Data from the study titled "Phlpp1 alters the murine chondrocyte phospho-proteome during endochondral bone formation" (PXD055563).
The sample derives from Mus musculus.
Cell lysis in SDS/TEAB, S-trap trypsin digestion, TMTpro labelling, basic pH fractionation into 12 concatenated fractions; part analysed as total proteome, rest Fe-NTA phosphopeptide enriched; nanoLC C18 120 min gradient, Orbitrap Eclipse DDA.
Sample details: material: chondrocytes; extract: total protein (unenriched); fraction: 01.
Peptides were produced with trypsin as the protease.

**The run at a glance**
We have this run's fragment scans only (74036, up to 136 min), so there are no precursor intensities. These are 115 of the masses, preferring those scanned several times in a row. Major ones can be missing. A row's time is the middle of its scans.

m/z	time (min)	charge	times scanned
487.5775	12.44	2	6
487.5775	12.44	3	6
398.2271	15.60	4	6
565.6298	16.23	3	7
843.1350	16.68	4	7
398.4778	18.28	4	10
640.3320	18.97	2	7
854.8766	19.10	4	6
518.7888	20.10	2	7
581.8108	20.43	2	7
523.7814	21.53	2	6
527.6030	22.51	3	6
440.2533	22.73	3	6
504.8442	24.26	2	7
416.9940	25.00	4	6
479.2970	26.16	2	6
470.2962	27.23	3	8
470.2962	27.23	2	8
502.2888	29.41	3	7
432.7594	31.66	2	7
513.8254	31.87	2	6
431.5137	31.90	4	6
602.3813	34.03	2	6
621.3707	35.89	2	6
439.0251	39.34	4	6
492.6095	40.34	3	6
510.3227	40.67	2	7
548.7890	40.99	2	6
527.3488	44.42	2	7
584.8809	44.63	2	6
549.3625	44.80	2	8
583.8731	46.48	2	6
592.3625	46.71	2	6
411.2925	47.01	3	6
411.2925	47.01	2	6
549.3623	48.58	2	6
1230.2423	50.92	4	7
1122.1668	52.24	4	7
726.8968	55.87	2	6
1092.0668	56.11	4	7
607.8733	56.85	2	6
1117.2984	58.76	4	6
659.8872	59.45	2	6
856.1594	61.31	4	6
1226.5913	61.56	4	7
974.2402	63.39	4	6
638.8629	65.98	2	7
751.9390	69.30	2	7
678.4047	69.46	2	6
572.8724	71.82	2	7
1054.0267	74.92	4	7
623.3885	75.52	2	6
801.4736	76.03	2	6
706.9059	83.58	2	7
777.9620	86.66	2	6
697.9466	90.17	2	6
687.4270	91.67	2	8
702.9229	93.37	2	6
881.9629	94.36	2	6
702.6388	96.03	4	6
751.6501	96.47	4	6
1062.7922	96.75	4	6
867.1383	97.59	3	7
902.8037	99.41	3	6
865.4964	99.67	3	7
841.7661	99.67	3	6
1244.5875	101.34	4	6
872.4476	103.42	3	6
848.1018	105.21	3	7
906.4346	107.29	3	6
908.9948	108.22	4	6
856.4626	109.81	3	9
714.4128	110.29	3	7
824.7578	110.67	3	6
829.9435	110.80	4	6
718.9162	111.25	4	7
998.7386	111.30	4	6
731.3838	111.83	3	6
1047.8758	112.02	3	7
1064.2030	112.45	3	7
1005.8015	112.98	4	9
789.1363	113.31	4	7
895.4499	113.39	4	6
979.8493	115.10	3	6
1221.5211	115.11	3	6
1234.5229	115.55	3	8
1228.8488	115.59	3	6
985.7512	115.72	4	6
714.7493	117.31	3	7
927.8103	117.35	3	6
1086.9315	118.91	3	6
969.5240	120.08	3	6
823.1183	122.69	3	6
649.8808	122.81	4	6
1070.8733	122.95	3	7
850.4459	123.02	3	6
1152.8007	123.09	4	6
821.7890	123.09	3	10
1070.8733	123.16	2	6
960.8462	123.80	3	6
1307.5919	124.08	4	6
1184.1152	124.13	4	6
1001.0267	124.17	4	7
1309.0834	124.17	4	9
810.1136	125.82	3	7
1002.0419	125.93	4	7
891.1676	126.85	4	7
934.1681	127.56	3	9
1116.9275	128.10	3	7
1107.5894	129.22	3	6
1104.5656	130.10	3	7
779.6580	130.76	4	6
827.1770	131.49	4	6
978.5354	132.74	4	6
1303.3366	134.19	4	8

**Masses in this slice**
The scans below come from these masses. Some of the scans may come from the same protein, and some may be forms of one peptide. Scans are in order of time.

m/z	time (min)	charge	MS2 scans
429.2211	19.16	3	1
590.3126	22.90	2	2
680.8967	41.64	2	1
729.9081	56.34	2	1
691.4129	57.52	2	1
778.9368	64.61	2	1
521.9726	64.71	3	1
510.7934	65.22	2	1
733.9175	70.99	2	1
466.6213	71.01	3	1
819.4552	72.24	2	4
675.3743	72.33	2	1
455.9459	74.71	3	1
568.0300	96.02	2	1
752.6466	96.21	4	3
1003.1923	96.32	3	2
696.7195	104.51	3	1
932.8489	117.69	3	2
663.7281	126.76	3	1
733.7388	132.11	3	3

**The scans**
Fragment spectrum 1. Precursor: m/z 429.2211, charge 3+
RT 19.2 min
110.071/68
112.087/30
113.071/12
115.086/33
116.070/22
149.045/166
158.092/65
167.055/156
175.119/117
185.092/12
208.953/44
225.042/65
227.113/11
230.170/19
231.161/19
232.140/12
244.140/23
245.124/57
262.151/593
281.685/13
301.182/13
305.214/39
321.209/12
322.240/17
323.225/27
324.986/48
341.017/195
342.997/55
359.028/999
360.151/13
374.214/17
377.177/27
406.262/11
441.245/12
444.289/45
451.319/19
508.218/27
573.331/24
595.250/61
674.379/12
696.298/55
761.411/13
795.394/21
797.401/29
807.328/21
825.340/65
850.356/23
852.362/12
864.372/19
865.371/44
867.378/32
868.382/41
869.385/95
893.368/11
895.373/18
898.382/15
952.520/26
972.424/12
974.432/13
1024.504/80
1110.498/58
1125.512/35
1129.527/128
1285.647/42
Hits:
  (tmtpro)-RETSMDSR | very strong, 99%
Protein: PC4 and SFRS1-interacting protein (Psip1, Q99JF8)
Annotation: y2 = 262.151, y1 = 175.119, b6 = 1024.504, y7 = 825.340, y1-NH3 = 158.092, y5 = 595.250, y2-NH3 = 245.124, y6 = 696.298, prec = 1285.647, cleaved tag = 305.214, R-NH3 immonium = 112.087, y3 = 377.177, y4 = 508.218, b2-NH3 = 573.331, y2-H2O = 244.140, y7-H2O = 807.328, b1++ = 231.161, b4-NH3 = 761.411, y3-NH3 = 360.151, b3-NH3 = 674.379

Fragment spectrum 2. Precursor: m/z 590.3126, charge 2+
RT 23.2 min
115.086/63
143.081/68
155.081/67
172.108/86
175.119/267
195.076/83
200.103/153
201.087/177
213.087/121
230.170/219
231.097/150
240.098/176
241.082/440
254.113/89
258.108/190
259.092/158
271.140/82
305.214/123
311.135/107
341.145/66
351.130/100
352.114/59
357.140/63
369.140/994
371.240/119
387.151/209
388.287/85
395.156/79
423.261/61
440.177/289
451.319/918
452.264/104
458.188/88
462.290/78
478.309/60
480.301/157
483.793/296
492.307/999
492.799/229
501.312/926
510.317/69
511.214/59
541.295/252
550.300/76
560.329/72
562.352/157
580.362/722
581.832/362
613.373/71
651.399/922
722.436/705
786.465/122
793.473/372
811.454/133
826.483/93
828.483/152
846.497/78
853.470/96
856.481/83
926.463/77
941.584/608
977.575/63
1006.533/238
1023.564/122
Hits:
  EEQAAAEK(tmtpro) | very strong, 99%
Protein: Small ribosomal subunit protein uS2 (Rpsa, P14206)
Annotation: b3-H2O = 369.140, y3 = 651.399, y1 = 451.319, y2 = 580.362, y4 = 722.436, b2-H2O = 241.082, y5 = 793.473, b4-H2O = 440.177, b3 = 387.151, int(EQ) = 258.108, int(AE) = 201.087, int(EQ-H2O) = 240.098, b2 = 259.092, y2-H2O = 562.352, int(QA) = 200.103, a2 = 231.097, cleaved tag = 305.214, y6-H2O++ = 452.264, b4 = 458.188, int(QA-CO) = 172.108, int(QAA) = 271.140, int(AA) = 143.081, int(AA-CO) = 115.086, b5-H2O = 511.214

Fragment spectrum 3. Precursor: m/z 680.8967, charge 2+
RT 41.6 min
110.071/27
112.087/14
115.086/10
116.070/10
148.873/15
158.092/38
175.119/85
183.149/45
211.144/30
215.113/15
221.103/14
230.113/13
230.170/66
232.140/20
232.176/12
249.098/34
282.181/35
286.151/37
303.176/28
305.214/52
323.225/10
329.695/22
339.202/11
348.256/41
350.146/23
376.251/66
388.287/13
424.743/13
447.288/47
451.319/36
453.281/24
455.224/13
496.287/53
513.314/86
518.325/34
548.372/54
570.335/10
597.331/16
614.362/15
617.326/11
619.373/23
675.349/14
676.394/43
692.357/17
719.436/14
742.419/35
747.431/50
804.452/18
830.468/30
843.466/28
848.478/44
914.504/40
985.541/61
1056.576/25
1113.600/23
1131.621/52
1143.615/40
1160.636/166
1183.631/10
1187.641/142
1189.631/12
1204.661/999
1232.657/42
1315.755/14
Hits:
  (tmtpro)-AAATGATPIAGR | very strong, 99%
Protein: Small ribosomal subunit protein uS2 (Rpsa, P14206)
Annotation: y5 = 513.314, y1 = 175.119, b1 = 376.251, y11 = 985.541, y5-NH3 = 496.287, cleaved tag = 305.214, b6 = 747.431, b2 = 447.288, b7 = 848.478, b5 = 676.394, a1 = 348.256, y10 = 914.504, y1-NH3 = 158.092, y3-NH3 = 286.151, int(PIA) = 282.181, y8 = 742.419, b3 = 518.325, b7-H2O = 830.468, y9 = 843.466, y3 = 303.176, b4 = 619.373, y2 = 232.140, y6-NH3 = 597.331, y2-NH3 = 215.113, y6 = 614.362, R-NH3 immonium = 112.087, a6 = 719.436, int(ATG) = 230.113, int(PIAG) = 339.202

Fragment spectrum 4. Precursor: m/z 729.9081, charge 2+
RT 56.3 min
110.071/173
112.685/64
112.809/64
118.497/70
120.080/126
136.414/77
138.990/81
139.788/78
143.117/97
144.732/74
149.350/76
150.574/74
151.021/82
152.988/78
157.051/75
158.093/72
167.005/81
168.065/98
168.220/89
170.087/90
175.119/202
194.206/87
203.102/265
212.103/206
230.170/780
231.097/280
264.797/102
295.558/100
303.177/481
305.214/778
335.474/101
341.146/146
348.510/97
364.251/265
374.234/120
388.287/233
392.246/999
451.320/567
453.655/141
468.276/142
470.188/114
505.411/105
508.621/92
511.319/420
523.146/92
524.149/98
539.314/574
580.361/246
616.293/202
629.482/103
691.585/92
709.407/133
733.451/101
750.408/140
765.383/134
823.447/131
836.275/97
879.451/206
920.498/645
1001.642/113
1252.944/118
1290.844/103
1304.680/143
Hits:
  (tmtpro)-SFPNEEK(tmtpro) | very strong, 99%
Protein: Disintegrin and metalloproteinase domain-containing protein 17 (Adam17, Q9Z0F8)
Annotation: b1 = 392.246, cleaved tag = 305.214, y5 = 920.498, b2 = 539.314, y1 = 451.320, a2 = 511.319, a1 = 364.251, y2 = 580.361, b5 = 879.451, int(PNE) = 341.146, b4 = 750.408, y3 = 709.407, y4 = 823.447, F immonium = 120.080, int(PNEE) = 470.188

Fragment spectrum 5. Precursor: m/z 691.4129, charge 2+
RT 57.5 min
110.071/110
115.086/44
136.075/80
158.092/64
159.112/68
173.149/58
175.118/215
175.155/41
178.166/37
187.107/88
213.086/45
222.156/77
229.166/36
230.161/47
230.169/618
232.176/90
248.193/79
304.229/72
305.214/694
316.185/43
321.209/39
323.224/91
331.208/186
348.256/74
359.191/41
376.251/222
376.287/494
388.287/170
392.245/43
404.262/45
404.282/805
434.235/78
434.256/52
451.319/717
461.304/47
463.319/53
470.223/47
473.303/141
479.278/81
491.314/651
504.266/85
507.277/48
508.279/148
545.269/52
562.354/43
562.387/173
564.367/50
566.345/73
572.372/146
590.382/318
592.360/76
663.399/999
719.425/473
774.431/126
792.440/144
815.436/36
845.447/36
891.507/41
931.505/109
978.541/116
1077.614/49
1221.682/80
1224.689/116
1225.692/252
Hits:
  (tmtpro)-VSVEPDK(tmtpro) | very strong, 99%
Protein: Oncostatin-M-specific receptor subunit beta (Osmr, O70458)
Annotation: y3 = 663.399, b1 = 404.282, y1 = 451.319, cleaved tag = 305.214, b2 = 491.314, a1 = 376.287, b4 = 719.425, b3 = 590.382, a3 = 562.387, b3-H2O = 572.372, y4 = 792.440, b2-H2O = 473.303, y4-H2O = 774.431, y6 = 978.541, b6 = 931.505, int(SV) = 187.107, y2 = 566.345, int(SV-CO) = 159.112, a2 = 463.319, int(PD) = 213.086, y5 = 891.507

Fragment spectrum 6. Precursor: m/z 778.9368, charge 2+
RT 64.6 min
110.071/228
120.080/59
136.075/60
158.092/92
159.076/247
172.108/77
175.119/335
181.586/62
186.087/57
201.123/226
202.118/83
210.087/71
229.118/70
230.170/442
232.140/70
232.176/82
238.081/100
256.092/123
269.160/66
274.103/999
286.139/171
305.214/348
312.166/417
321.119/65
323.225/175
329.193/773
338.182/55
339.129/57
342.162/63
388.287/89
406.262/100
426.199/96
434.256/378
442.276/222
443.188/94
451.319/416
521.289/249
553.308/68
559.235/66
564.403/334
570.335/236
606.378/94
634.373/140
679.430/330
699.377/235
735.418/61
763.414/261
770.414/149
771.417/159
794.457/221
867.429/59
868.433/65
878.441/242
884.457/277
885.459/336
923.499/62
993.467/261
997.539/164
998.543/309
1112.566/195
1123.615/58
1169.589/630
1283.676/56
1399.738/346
Hits:
  (tmtpro)-ESLEN(deam)DLK(tmtpro) | very strong, 99%
Protein: Programmed cell death 6-interacting protein (Pdcd6ip, Q9WU78)
Annotation: y1 = 451.319, b1 = 434.256, cleaved tag = 305.214, y2 = 564.403, y3 = 679.430, b4 = 763.414, b6 = 993.467, b2 = 521.289, b5 = 878.441, y4 = 794.457, b3 = 634.373, a1 = 406.262, a3 = 606.378, y7-H2O++ = 553.308, y5 = 923.499, a4 = 735.418, y7 = 1123.615

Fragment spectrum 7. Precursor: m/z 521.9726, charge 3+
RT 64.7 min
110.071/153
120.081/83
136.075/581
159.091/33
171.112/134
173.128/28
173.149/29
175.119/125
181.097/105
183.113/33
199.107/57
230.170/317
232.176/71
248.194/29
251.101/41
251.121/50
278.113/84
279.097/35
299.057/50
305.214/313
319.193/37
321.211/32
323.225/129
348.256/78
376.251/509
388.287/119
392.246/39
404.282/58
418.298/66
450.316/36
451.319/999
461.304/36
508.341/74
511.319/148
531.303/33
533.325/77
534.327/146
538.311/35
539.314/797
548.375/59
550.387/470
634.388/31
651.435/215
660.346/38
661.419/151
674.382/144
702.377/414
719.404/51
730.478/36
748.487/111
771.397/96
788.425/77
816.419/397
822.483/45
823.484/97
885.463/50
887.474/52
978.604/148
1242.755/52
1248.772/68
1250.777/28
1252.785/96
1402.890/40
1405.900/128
Hits:
  (tmtpro)-AYYNPTVK(tmtpro) | very strong, 99%
Protein: Disintegrin and metalloproteinase domain-containing protein 17 (Adam17, Q9Z0F8)
Annotation: y1 = 451.319, b2 = 539.314, Y immonium = 136.075, b1 = 376.251, y2 = 550.387, b3 = 702.377, b4 = 816.419, cleaved tag = 305.214, y3 = 651.435, a2 = 511.319, a3 = 674.382, int(PT-CO) = 171.112, y4 = 748.487, int(PT-H2O) = 181.097, int(YN) = 278.113, a1 = 348.256, a4 = 788.425, int(PT) = 199.107, y4-H2O = 730.478

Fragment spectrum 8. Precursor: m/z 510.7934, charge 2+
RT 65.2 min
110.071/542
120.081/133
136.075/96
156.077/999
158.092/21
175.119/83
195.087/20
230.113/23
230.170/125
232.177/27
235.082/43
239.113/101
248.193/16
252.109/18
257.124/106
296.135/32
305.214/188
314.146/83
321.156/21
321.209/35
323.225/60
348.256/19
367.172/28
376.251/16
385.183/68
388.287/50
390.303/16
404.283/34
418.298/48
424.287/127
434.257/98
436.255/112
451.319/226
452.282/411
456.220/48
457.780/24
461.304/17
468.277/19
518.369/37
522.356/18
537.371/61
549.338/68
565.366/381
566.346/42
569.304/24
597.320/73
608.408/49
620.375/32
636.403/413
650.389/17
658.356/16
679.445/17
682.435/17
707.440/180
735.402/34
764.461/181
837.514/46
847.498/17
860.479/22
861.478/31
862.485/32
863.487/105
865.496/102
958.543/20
Hits:
  (tmtpro)-FLAAGTH | very strong, 99%
Protein: Small ribosomal subunit protein uS2 (Rpsa, P14206)
Annotation: y1 = 156.077, H immonium = 110.071, b3 = 636.403, b1 = 452.282, b2 = 565.366, cleaved tag = 305.214, b5 = 764.461, b4 = 707.440, F immonium = 120.081, a1 = 424.287, y2 = 257.124, y2-H2O = 239.113, y3 = 314.146, y4 = 385.183, a2 = 537.371, a3 = 608.408, y5 = 456.220, y3-H2O = 296.135, y4-H2O = 367.172, y6 = 569.304, int(AGT) = 230.113, a4 = 679.445, b6-H2O = 847.498

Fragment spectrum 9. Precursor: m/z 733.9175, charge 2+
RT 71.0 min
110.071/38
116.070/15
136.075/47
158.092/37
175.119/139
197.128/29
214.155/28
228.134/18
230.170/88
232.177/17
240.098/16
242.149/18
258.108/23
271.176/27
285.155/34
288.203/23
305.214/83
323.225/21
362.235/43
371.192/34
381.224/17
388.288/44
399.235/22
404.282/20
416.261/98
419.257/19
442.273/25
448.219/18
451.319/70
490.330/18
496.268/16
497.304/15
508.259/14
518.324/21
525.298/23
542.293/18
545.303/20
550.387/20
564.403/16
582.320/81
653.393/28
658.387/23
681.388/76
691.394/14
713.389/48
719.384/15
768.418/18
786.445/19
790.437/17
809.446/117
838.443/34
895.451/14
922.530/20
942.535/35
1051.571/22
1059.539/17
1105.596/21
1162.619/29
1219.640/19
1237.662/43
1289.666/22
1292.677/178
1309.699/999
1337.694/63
Hits:
  (tmtpro)-GYGVQIEQIR | very strong, 99%
Protein: Disintegrin and metalloproteinase domain-containing protein 17 (Adam17, Q9Z0F8)
Annotation: y1 = 175.119, b5 = 809.446, y3 = 416.261, cleaved tag = 305.214, b3 = 582.320, b4 = 681.388, Y immonium = 136.075, b1 = 362.235, y1-NH3 = 158.092, y8 = 942.535, int(GVQ) = 285.155, int(QIE) = 371.192, a4 = 653.393, y2-NH3 = 271.176, y2 = 288.203, b2 = 525.298, y5 = 658.387, b7 = 1051.571, y3-NH3 = 399.235, y9 = 1105.596, y4 = 545.303, b6 = 922.530, y6 = 786.445, int(YGVQ) = 448.219, a2 = 497.304

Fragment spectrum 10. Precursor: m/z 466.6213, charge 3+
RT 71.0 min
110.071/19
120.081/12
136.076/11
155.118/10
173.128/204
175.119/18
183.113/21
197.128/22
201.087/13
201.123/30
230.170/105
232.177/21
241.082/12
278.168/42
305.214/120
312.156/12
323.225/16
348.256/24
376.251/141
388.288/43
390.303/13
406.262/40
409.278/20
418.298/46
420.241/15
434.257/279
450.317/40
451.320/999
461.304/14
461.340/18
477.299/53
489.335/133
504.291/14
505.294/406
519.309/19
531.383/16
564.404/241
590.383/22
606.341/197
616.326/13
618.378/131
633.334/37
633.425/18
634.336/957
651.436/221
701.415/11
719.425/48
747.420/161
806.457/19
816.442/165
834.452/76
Hits:
  (tmtpro)-EAEISLK(tmtpro) | strong, 90%
Protein: PC4 and SFRS1-interacting protein (Psip1, Q99JF8)
Annotation: y1 = 451.320, b3 = 634.336, b2 = 505.294, b1 = 434.257, y2 = 564.404, y3 = 651.436, int(IS-CO) = 173.128, a3 = 606.341, b5-H2O = 816.442, b4 = 747.420, cleaved tag = 305.214, b5 = 834.452, a2 = 477.299, a4 = 719.425, a1 = 406.262, int(IS) = 201.123, int(IS-H2O) = 183.113, a5 = 806.457, y3-H2O = 633.425, int(AE) = 201.087, b3-H2O = 616.326

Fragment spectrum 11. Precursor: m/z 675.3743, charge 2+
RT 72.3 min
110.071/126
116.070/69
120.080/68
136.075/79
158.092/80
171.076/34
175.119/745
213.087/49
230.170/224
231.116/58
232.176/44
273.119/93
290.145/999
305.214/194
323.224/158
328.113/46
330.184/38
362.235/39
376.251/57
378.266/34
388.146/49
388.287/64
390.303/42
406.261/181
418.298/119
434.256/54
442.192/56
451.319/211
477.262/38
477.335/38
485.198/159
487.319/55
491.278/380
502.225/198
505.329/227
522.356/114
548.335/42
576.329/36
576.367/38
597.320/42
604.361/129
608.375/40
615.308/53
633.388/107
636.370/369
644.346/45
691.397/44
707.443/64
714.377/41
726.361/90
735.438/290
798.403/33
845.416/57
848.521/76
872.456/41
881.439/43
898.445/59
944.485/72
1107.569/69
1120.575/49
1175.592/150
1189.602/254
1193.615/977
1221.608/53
Hits:
  (tmtpro)-TVMVIPDDR | very strong, 99%
Protein: BRCA2 and CDKN1A-interacting protein (Bccip, Q9CWI3)
Annotation: y2 = 290.145, y1 = 175.119, b3 = 636.370, b4 = 735.438, b2 = 505.329, y4 = 502.225, cleaved tag = 305.214, b1 = 406.261, y4-NH3 = 485.198, y2-NH3 = 273.119, y1-NH3 = 158.092, b5 = 848.521, y8 = 944.485, a4 = 707.443, int(VM) = 231.116, y7 = 845.416, b2-H2O = 487.319, y5 = 615.308, y3-NH3 = 388.146, int(PD) = 213.087, int(PDD) = 328.113, y6 = 714.377, a3 = 608.375, int(VMV) = 330.184, a2 = 477.335, a1 = 378.266

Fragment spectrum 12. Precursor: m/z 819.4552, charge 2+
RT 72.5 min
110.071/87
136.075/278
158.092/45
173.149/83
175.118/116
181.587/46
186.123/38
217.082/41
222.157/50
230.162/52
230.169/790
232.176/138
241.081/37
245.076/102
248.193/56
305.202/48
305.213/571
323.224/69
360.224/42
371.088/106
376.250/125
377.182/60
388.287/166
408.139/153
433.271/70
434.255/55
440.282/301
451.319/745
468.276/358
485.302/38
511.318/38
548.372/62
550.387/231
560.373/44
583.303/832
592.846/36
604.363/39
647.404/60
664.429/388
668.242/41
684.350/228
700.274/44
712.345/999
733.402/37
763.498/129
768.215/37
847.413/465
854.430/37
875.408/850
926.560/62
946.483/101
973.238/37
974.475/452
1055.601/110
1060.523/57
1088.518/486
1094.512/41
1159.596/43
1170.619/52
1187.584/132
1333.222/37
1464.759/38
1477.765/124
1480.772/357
Hits:
  (tmtpro)-YDEYVNVK(tmtpro) | very strong, 99%
Protein: Programmed cell death 6-interacting protein (Pdcd6ip, Q9WU78)
Annotation: b3 = 712.345, b4 = 875.408, b2 = 583.303, y1 = 451.319, cleaved tag = 305.213, b6 = 1088.518, a4 = 847.413, b5 = 974.475, y3 = 664.429, b1 = 468.276, a1 = 440.282, Y immonium = 136.075, y2 = 550.387, a3 = 684.350, int(DEY) = 408.139, b7 = 1187.584, y4 = 763.498, y6 = 1055.601, int(DE) = 245.076, a5 = 946.483, y5 = 926.560, y3-NH3 = 647.404, int(YVN) = 377.182, a6 = 1060.523, y7 = 1170.619, a7 = 1159.596, int(DE-CO) = 217.082

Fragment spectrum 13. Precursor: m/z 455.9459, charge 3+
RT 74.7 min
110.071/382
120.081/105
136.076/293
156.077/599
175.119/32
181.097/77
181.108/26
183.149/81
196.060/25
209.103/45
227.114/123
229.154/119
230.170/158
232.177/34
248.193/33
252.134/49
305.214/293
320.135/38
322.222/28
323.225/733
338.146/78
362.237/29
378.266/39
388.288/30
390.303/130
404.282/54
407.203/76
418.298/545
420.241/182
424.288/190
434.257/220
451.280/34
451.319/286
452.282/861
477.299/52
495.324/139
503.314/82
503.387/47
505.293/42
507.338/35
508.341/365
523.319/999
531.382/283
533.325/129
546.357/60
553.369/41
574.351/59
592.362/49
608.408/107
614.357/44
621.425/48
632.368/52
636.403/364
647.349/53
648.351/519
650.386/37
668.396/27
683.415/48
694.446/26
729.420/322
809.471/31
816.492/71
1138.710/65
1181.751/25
Hits:
  (tmtpro)-DLDPIGK(tmtpro) | very strong, 99%
Protein: Programmed cell death 6-interacting protein (Pdcd6ip, Q9WU78)
Annotation: b3 = 648.351, y2 = 508.341, cleaved tag = 305.214, y1 = 451.319, b1 = 420.241, b2 = 533.325, prec++ = 683.415, y3 = 621.425

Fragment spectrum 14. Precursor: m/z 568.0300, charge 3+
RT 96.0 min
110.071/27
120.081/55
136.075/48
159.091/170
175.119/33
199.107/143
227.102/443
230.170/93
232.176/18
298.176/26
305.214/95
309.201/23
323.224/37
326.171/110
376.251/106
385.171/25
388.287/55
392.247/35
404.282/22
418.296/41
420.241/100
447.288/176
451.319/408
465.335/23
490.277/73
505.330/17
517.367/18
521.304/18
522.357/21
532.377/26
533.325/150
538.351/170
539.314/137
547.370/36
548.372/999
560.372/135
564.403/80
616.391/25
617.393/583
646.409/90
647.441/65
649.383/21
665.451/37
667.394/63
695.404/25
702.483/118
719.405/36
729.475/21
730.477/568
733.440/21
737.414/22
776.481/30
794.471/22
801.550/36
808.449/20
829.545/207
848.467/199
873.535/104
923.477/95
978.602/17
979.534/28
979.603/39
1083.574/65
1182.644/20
Hits:
  (tmtpro)-AAIGLVPEVPK(tmtpro) | very strong, 99%
Protein: VPS35 endosomal protein-sorting factor-like (Vps35l, Q8BWQ6)
Annotation: y2 = 548.372, b4 = 617.393, b5 = 730.477, int(PE) = 227.102, y1 = 451.319, b6 = 829.545, b2 = 447.288, int(PE-CO) = 199.107, b3 = 560.372, a5 = 702.483, int(VPE) = 326.171, b1 = 376.251, y5 = 873.535, cleaved tag = 305.214, y3 = 647.441, a6 = 801.550, y4 = 776.481, a3 = 532.377
Likely interfering peptide: (tmtpro)-DLISDWESK(tmtpro) [z=3] - b2 = 533.325, y2 = 538.351, b3 = 646.409, y3 = 667.394, b4 = 733.440, b5 = 848.467

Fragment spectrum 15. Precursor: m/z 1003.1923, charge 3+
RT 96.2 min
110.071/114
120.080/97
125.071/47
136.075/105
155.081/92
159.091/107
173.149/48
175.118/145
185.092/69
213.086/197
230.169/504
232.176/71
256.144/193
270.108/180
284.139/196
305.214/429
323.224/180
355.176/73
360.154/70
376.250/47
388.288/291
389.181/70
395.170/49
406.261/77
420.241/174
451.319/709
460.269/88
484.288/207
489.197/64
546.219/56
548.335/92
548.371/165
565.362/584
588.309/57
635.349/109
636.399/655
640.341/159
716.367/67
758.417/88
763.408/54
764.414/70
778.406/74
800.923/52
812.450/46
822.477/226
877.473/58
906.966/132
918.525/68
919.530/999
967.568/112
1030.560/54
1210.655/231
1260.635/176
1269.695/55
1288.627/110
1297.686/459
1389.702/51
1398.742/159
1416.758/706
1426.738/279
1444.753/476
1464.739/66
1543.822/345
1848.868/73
Hits:
  (tmtpro)-DK(tmtpro)DENSFVGPDFEPWANK(tmtpro) | very strong, 99%
Protein: VPS35 endosomal protein-sorting factor-like (Vps35l, Q8BWQ6)
Annotation: y5 = 919.530, y1 = 451.319, a7 = 1416.758, y3 = 636.399, y2 = 565.362, b7 = 1444.753, b6 = 1297.686, cleaved tag = 305.214, b8 = 1543.822, b7-H2O = 1426.738, b5 = 1210.655, y4 = 822.477, b3++ = 484.288, int(PD) = 213.086, int(PW) = 284.139, int(PW-CO) = 256.144, int(GPD) = 270.108, b1 = 420.241, b6-H2O++ = 640.341, b11++ = 906.966, b3 = 967.568, W immonium = 159.091, F immonium = 120.080, y2-NH3 = 548.335, int(GP) = 155.081, y5++ = 460.269, int(PWA) = 355.176, int(PDF) = 360.154, int(PD-CO) = 185.092, y10 = 1464.739, int(PDFE) = 489.197, a6 = 1269.695, y6-H2O = 1030.560, b8-H2O++ = 763.408, b9++ = 800.923, y9-H2O = 1389.702

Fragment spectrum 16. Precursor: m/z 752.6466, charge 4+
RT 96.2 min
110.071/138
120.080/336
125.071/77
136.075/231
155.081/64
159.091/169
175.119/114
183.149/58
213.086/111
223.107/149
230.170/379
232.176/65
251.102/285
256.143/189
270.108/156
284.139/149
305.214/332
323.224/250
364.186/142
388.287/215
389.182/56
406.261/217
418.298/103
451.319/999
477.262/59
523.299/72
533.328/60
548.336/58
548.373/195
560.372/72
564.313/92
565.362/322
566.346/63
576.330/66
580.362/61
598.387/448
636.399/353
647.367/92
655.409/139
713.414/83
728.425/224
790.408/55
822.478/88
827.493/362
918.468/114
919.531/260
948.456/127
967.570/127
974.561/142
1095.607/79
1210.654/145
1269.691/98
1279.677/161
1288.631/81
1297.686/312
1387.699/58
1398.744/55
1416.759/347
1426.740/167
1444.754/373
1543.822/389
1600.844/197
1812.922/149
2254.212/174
The same neutral mass as scan 15, at another charge and at about the same time. Recurring here: that scan's b6, b7, b8, y1, y2, y3, y4 and y5.
Hits:
  (tmtpro)-DK(tmtpro)DENSFVGPDFEPWANK(tmtpro) | very strong, 99%
Protein: VPS35 endosomal protein-sorting factor-like (Vps35l, Q8BWQ6)
Annotation: y1 = 451.319, b8 = 1543.822, b7 = 1444.754, y3 = 636.399, a7 = 1416.759, F immonium = 120.080, cleaved tag = 305.214, y2 = 565.362, b6 = 1297.686, y5 = 919.531, b9 = 1600.844, int(PW-CO) = 256.143, W immonium = 159.091, b7-H2O = 1426.740, b6-H2O = 1279.677, int(GPD) = 270.108, int(PW) = 284.139, b11 = 1812.922, b5 = 1210.654, b3 = 967.570, int(PD) = 213.086, a6 = 1269.691, y4 = 822.478, int(GP) = 155.081, y2-NH3 = 548.336
Likely interfering peptide: (tmtpro)-MGAPEAGM(ox)AEYLFDK(tmtpro) [z=3] - b3 = 564.313, y2 = 566.346, y3 = 713.414, b5 = 790.408, b7 = 918.468

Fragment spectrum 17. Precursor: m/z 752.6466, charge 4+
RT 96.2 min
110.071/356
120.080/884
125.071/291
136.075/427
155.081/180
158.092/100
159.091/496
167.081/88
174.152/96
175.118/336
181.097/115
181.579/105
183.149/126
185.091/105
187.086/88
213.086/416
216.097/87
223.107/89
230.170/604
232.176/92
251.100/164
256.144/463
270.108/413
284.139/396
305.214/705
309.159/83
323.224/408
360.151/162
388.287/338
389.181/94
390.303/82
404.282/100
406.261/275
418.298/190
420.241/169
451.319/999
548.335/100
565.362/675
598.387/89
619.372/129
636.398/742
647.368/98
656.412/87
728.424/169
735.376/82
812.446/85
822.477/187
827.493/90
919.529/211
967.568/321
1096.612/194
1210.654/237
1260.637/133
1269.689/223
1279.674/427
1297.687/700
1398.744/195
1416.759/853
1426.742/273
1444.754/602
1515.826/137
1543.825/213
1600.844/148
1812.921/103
The same precursor as scan 16 and at about the same time. Shared peaks include scan 16's b8, b9, b11, y1, y2, y3, y4 and y5.
Hits:
  (tmtpro)-DK(tmtpro)DENSFVGPDFEPWANK(tmtpro) | very strong, 99%
Protein: VPS35 endosomal protein-sorting factor-like (Vps35l, Q8BWQ6)
Annotation: y1 = 451.319, F immonium = 120.080, a7 = 1416.759, y3 = 636.398, cleaved tag = 305.214, b6 = 1297.687, y2 = 565.362, b7 = 1444.754, W immonium = 159.091, int(PW-CO) = 256.144, b6-H2O = 1279.674, int(PD) = 213.086, int(GPD) = 270.108, int(PW) = 284.139, b3 = 967.568, b7-H2O = 1426.742, b5 = 1210.654, a6 = 1269.689, b8 = 1543.825, y5 = 919.529, b4 = 1096.612, y4 = 822.477, int(GP) = 155.081, b1 = 420.241, b9 = 1600.844, a8 = 1515.826, y3-NH3 = 619.372, int(PD-CO) = 185.091, b11 = 1812.921, y2-NH3 = 548.335

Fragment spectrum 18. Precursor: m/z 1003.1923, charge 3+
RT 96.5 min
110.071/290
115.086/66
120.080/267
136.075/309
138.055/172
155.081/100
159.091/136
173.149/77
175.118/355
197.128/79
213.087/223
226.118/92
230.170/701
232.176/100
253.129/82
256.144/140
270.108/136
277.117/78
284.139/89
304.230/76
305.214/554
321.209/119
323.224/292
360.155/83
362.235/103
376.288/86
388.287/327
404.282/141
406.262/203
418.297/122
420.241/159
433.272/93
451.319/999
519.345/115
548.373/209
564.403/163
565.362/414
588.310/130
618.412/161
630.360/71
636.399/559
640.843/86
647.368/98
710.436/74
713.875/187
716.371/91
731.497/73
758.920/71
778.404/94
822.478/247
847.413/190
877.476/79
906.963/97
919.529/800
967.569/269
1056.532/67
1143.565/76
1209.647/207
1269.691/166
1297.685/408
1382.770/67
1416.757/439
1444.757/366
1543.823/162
Same precursor as scan 15 and at about the same time. Recurring here: that scan's b7, b8, b11++, y1, y2, y3, y4 and y5.
Hits:
  (tmtpro)-DK(tmtpro)DENSFVGPDFEPWANK(tmtpro) | very strong, 99%
Protein: VPS35 endosomal protein-sorting factor-like (Vps35l, Q8BWQ6)
Annotation: y1 = 451.319, y5 = 919.529, y3 = 636.399, cleaved tag = 305.214, a7 = 1416.757, y2 = 565.362, b6 = 1297.685, b7 = 1444.757, b3 = 967.569, F immonium = 120.080, y4 = 822.478, b7-H2O++ = 713.875, a6 = 1269.691, b8 = 1543.823, b1 = 420.241, W immonium = 159.091, int(GPD) = 270.108, b11++ = 906.963, int(PDF) = 360.155

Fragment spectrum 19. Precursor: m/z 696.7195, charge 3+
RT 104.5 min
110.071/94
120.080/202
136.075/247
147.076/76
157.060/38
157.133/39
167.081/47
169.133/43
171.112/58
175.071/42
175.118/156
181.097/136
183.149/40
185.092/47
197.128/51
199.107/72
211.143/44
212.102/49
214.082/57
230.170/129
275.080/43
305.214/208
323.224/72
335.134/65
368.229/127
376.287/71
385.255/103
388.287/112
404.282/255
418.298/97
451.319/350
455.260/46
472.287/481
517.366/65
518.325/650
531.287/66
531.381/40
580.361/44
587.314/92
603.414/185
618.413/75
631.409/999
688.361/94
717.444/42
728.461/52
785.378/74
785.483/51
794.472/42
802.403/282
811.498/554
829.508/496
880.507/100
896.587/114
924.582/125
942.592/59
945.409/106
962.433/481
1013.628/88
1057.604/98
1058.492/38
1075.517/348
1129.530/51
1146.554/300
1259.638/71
Hits:
  (tmtpro)-VNLPTIALC(cam)NTDSPLR | very strong, 99%
Protein: Small ribosomal subunit protein uS2 (Rpsa, P14206)
Annotation: b3 = 631.409, b2 = 518.325, b5-H2O = 811.498, b5 = 829.508, y8 = 962.433, y4 = 472.287, y9 = 1075.517, y10 = 1146.554, y7 = 802.403, b1 = 404.282, cleaved tag = 305.214, a3 = 603.414, y1 = 175.118, int(PT-H2O) = 181.097, y3-NH3 = 368.229, b6-H2O = 924.582, y8-NH3 = 945.409, y3 = 385.255, y6 = 688.361, y5 = 587.314, b7 = 1013.628, y7-NH3 = 785.378, int(PT) = 199.107, y11 = 1259.638, a1 = 376.287, b6 = 942.592, int(PT-CO) = 171.112, b4 = 728.461, y10-NH3 = 1129.530, int(SP) = 185.092, int(SP-H2O) = 167.081, y4-NH3 = 455.260, int(LP) = 211.143, int(C(cam)N) = 275.080, int(LP-CO) = 183.149, y9-NH3 = 1058.492

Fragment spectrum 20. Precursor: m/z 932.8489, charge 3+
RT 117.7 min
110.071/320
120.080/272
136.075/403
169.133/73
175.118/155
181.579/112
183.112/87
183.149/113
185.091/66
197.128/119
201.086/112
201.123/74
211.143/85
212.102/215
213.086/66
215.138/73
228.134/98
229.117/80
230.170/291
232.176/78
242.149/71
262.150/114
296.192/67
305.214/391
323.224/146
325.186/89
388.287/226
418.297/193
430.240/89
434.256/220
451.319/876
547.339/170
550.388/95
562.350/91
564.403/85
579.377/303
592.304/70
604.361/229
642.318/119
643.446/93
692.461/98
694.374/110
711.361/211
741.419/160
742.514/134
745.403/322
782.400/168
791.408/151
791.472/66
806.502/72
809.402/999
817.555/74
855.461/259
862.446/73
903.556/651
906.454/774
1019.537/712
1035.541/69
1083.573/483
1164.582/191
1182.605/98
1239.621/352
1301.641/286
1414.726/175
Hits:
  (tmtpro)-EIM(ox)DPLYGIAEVEIPNIQK(tmtpro) | very strong, 99%
Protein: Rho GTPase-activating protein 17 (Arhgap17, Q3UIA2)
Annotation: b4 = 809.402, y1 = 451.319, b5 = 906.454, b6 = 1019.537, y5 = 903.556, Y immonium = 136.075, cleaved tag = 305.214, b8 = 1239.621, b4-CH4SO = 745.403, y2 = 579.377, b1 = 434.256, int(PN) = 212.102, b7-H2O = 1164.582, b2 = 547.339, int(PL-CO) = 183.149, int(AE) = 201.086, b3 = 694.374, int(NI) = 228.134, b7 = 1182.605, y3 = 692.461, y2-NH3 = 562.350, int(IPN) = 325.186, int(PL) = 211.143, int(EV) = 229.117, int(EV-CO) = 201.123, y4 = 806.502, int(IQ) = 242.149, int(DP) = 213.086, int(DP-CO) = 185.091

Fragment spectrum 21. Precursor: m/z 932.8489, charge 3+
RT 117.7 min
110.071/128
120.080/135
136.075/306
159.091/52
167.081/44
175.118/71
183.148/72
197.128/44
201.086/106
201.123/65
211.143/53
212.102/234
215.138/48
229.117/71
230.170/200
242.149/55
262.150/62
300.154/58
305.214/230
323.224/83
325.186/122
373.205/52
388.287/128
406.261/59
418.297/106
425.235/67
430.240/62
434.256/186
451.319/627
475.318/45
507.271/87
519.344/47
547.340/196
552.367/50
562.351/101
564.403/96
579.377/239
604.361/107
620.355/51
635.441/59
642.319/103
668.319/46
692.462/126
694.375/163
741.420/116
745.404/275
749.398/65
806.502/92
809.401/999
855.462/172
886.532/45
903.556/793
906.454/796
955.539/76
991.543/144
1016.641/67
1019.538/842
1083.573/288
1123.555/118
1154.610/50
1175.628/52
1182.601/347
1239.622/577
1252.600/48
The same precursor as scan 20 and at about the same time. Recurring here: that scan's b6, b7, b8, y1, y2, y3, y4 and y5.
Hits:
  (tmtpro)-EIM(ox)DPLYGIAEVEIPNIQK(tmtpro) | very strong, 99%
Protein: Rho GTPase-activating protein 17 (Arhgap17, Q3UIA2)
Annotation: b4 = 809.401, b6 = 1019.538, b5 = 906.454, y5 = 903.556, y1 = 451.319, b8 = 1239.622, b7 = 1182.601, Y immonium = 136.075, b4-CH4SO = 745.404, y2 = 579.377, int(PN) = 212.102, cleaved tag = 305.214, b2 = 547.340, b1 = 434.256, b3 = 694.375, a6 = 991.543, y3 = 692.462, int(IPN) = 325.186, int(AE) = 201.086, y2-NH3 = 562.351, y4 = 806.502, b6-CH4SO = 955.539, int(PL-CO) = 183.148, int(EV) = 229.117, y6 = 1016.641, int(EV-CO) = 201.123, a1 = 406.261, int(AEV) = 300.154, int(IQ) = 242.149, int(PL) = 211.143, b8-CH4SO = 1175.628, a7 = 1154.610, a2 = 519.344, y5-NH3 = 886.532

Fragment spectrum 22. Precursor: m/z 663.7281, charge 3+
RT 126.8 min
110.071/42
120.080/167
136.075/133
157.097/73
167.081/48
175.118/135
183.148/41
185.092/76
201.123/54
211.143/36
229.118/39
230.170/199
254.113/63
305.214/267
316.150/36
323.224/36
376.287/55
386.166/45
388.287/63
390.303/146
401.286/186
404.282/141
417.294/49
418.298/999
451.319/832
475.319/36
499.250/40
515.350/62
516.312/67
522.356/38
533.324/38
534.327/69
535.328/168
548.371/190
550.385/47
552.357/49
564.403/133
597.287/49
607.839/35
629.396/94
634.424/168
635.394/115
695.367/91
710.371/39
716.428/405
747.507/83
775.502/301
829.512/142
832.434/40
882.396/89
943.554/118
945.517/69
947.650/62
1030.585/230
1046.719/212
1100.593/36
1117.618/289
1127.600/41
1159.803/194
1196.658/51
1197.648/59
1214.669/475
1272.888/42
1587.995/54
Hits:
  (tmtpro)-LPFLPSSNLSLDILR | very strong, 99%
Protein: Proteasome maturation protein (Pomp, Q9CQT5)
Annotation: b1 = 418.298, y11 = 1214.669, y6 = 716.428, b4 = 775.502, y10 = 1117.618, cleaved tag = 305.214, y9 = 1030.585, y3 = 401.286, a3 = 634.424, F immonium = 120.080, a1 = 390.303, y7 = 829.512, y1 = 175.118, y8 = 943.554, y5 = 629.396, a4 = 747.507, int(PS) = 185.092, int(PS-CO) = 157.097, y4 = 516.312, b2 = 515.350, y11-NH3 = 1197.648, int(LS) = 201.123, y11-H2O = 1196.658, int(PS-H2O) = 167.081, int(PSSN) = 386.166, int(LP-CO) = 183.148, int(PSSNL) = 499.250, int(LD) = 229.118, y10-NH3 = 1100.593, int(SLD) = 316.150, int(LP) = 211.143, y11++ = 607.839

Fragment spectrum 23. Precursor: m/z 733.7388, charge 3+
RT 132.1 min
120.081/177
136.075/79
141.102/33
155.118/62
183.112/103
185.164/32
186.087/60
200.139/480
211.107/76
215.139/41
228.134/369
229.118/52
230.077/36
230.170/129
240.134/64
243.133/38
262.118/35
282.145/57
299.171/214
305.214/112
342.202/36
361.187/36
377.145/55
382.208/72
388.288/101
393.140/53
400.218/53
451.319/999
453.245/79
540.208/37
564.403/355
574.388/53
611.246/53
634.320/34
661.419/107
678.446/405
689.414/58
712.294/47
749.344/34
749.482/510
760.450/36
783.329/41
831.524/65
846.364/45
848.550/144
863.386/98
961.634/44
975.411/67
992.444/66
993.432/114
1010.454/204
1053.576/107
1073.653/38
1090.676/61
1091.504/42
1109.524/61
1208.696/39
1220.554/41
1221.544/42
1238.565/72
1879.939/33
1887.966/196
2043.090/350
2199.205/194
Hits:
  NLATAYDNFVELVANLK(tmtpro) | very strong, 99%
Protein: Programmed cell death 6-interacting protein (Pdcd6ip, Q9WU78)
Annotation: y1 = 451.319, y4 = 749.482, a2 = 200.139, y3 = 678.446, b2 = 228.134, y2 = 564.403, b3 = 299.171, b9 = 1010.454, prec = 2199.205, F immonium = 120.081, y5 = 848.550, b9-NH3 = 993.432, cleaved tag = 305.214, y3-NH3 = 661.419, b8 = 863.386, Y immonium = 136.075, b5-H2O = 453.245, b2-NH3 = 211.107, b11 = 1238.565, b4-H2O = 382.208, b9-H2O = 992.444, y5-NH3 = 831.524, y7 = 1090.676, b10 = 1109.524, int(AN) = 186.087, b3-NH3 = 282.145, int(DNF) = 377.145, int(YDN) = 393.140, b4 = 400.218, int(VE) = 229.118, b8-NH3 = 846.364, y6 = 961.634, b11-NH3 = 1221.544, b10-H2O = 1091.504, int(EL-CO) = 215.139, b11-H2O = 1220.554, int(EL) = 243.133, y7-NH3 = 1073.653, int(YDNF) = 540.208, int(NFV) = 361.187, int(DN) = 230.077, int(VEL) = 342.202, int(NF) = 262.118, b6 = 634.320, b7 = 749.344

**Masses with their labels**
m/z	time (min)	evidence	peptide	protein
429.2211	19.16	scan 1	(tmtpro)-RETSMDSR	Psip1
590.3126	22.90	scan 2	EEQAAAEK(tmtpro)	Rpsa
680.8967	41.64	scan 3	(tmtpro)-AAATGATPIAGR	Rpsa
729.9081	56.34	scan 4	(tmtpro)-SFPNEEK(tmtpro)	Adam17
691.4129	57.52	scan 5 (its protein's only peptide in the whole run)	(tmtpro)-VSVEPDK(tmtpro)	Osmr (rests on one peptide)
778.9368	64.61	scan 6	(tmtpro)-ESLEN(deam)DLK(tmtpro)	Pdcd6ip
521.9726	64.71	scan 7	(tmtpro)-AYYNPTVK(tmtpro)	Adam17
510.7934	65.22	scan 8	(tmtpro)-FLAAGTH	Rpsa
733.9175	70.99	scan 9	(tmtpro)-GYGVQIEQIR	Adam17
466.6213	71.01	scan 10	(tmtpro)-EAEISLK(tmtpro)	Psip1
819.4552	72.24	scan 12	(tmtpro)-YDEYVNVK(tmtpro)	Pdcd6ip
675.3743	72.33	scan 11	(tmtpro)-TVMVIPDDR	Bccip
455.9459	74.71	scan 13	(tmtpro)-DLDPIGK(tmtpro)	Pdcd6ip
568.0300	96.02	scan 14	(tmtpro)-AAIGLVPEVPK(tmtpro)	Vps35l
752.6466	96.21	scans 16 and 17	(tmtpro)-DK(tmtpro)DENSFVGPDFEPWANK(tmtpro)	Vps35l
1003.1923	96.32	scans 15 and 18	(tmtpro)-DK(tmtpro)DENSFVGPDFEPWANK(tmtpro)	Vps35l
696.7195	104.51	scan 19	(tmtpro)-VNLPTIALC(cam)NTDSPLR	Rpsa
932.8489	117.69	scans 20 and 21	(tmtpro)-EIM(ox)DPLYGIAEVEIPNIQK(tmtpro)	Arhgap17
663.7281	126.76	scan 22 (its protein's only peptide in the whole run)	(tmtpro)-LPFLPSSNLSLDILR	Pomp (rests on one peptide)
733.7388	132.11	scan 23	NLATAYDNFVELVANLK(tmtpro)	Pdcd6ip

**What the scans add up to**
- Scans 1 and 10: 2 peptides of PC4 and SFRS1-interacting protein (Psip1, Q99JF8). These scans cover residues 342-349 and 516-522 of its 528 residues.
- Scans 2, 3, 8 and 19: 4 peptides of Small ribosomal subunit protein uS2 (Rpsa, P14206). These scans cover residues 18-24, 91-102, 140-155 and 213-220 of its 295 residues.
- Scans 4, 7 and 9: 3 peptides of Disintegrin and metalloproteinase domain-containing protein 17 (Adam17, Q9Z0F8). These scans cover residues 274-283, 303-309 and 368-375 of its 827 residues.
- Scans 6, 12, 13 and 23: 4 peptides of Programmed cell death 6-interacting protein (Pdcd6ip, Q9WU78). These scans cover residues 291-298, 328-334, 567-574 and 655-671 of its 869 residues.
- Scans 14, 15, 16, 17 and 18: 2 peptides of VPS35 endosomal protein-sorting factor-like (Vps35l, Q8BWQ6). These scans cover residues 103-120 and 747-757 of its 963 residues.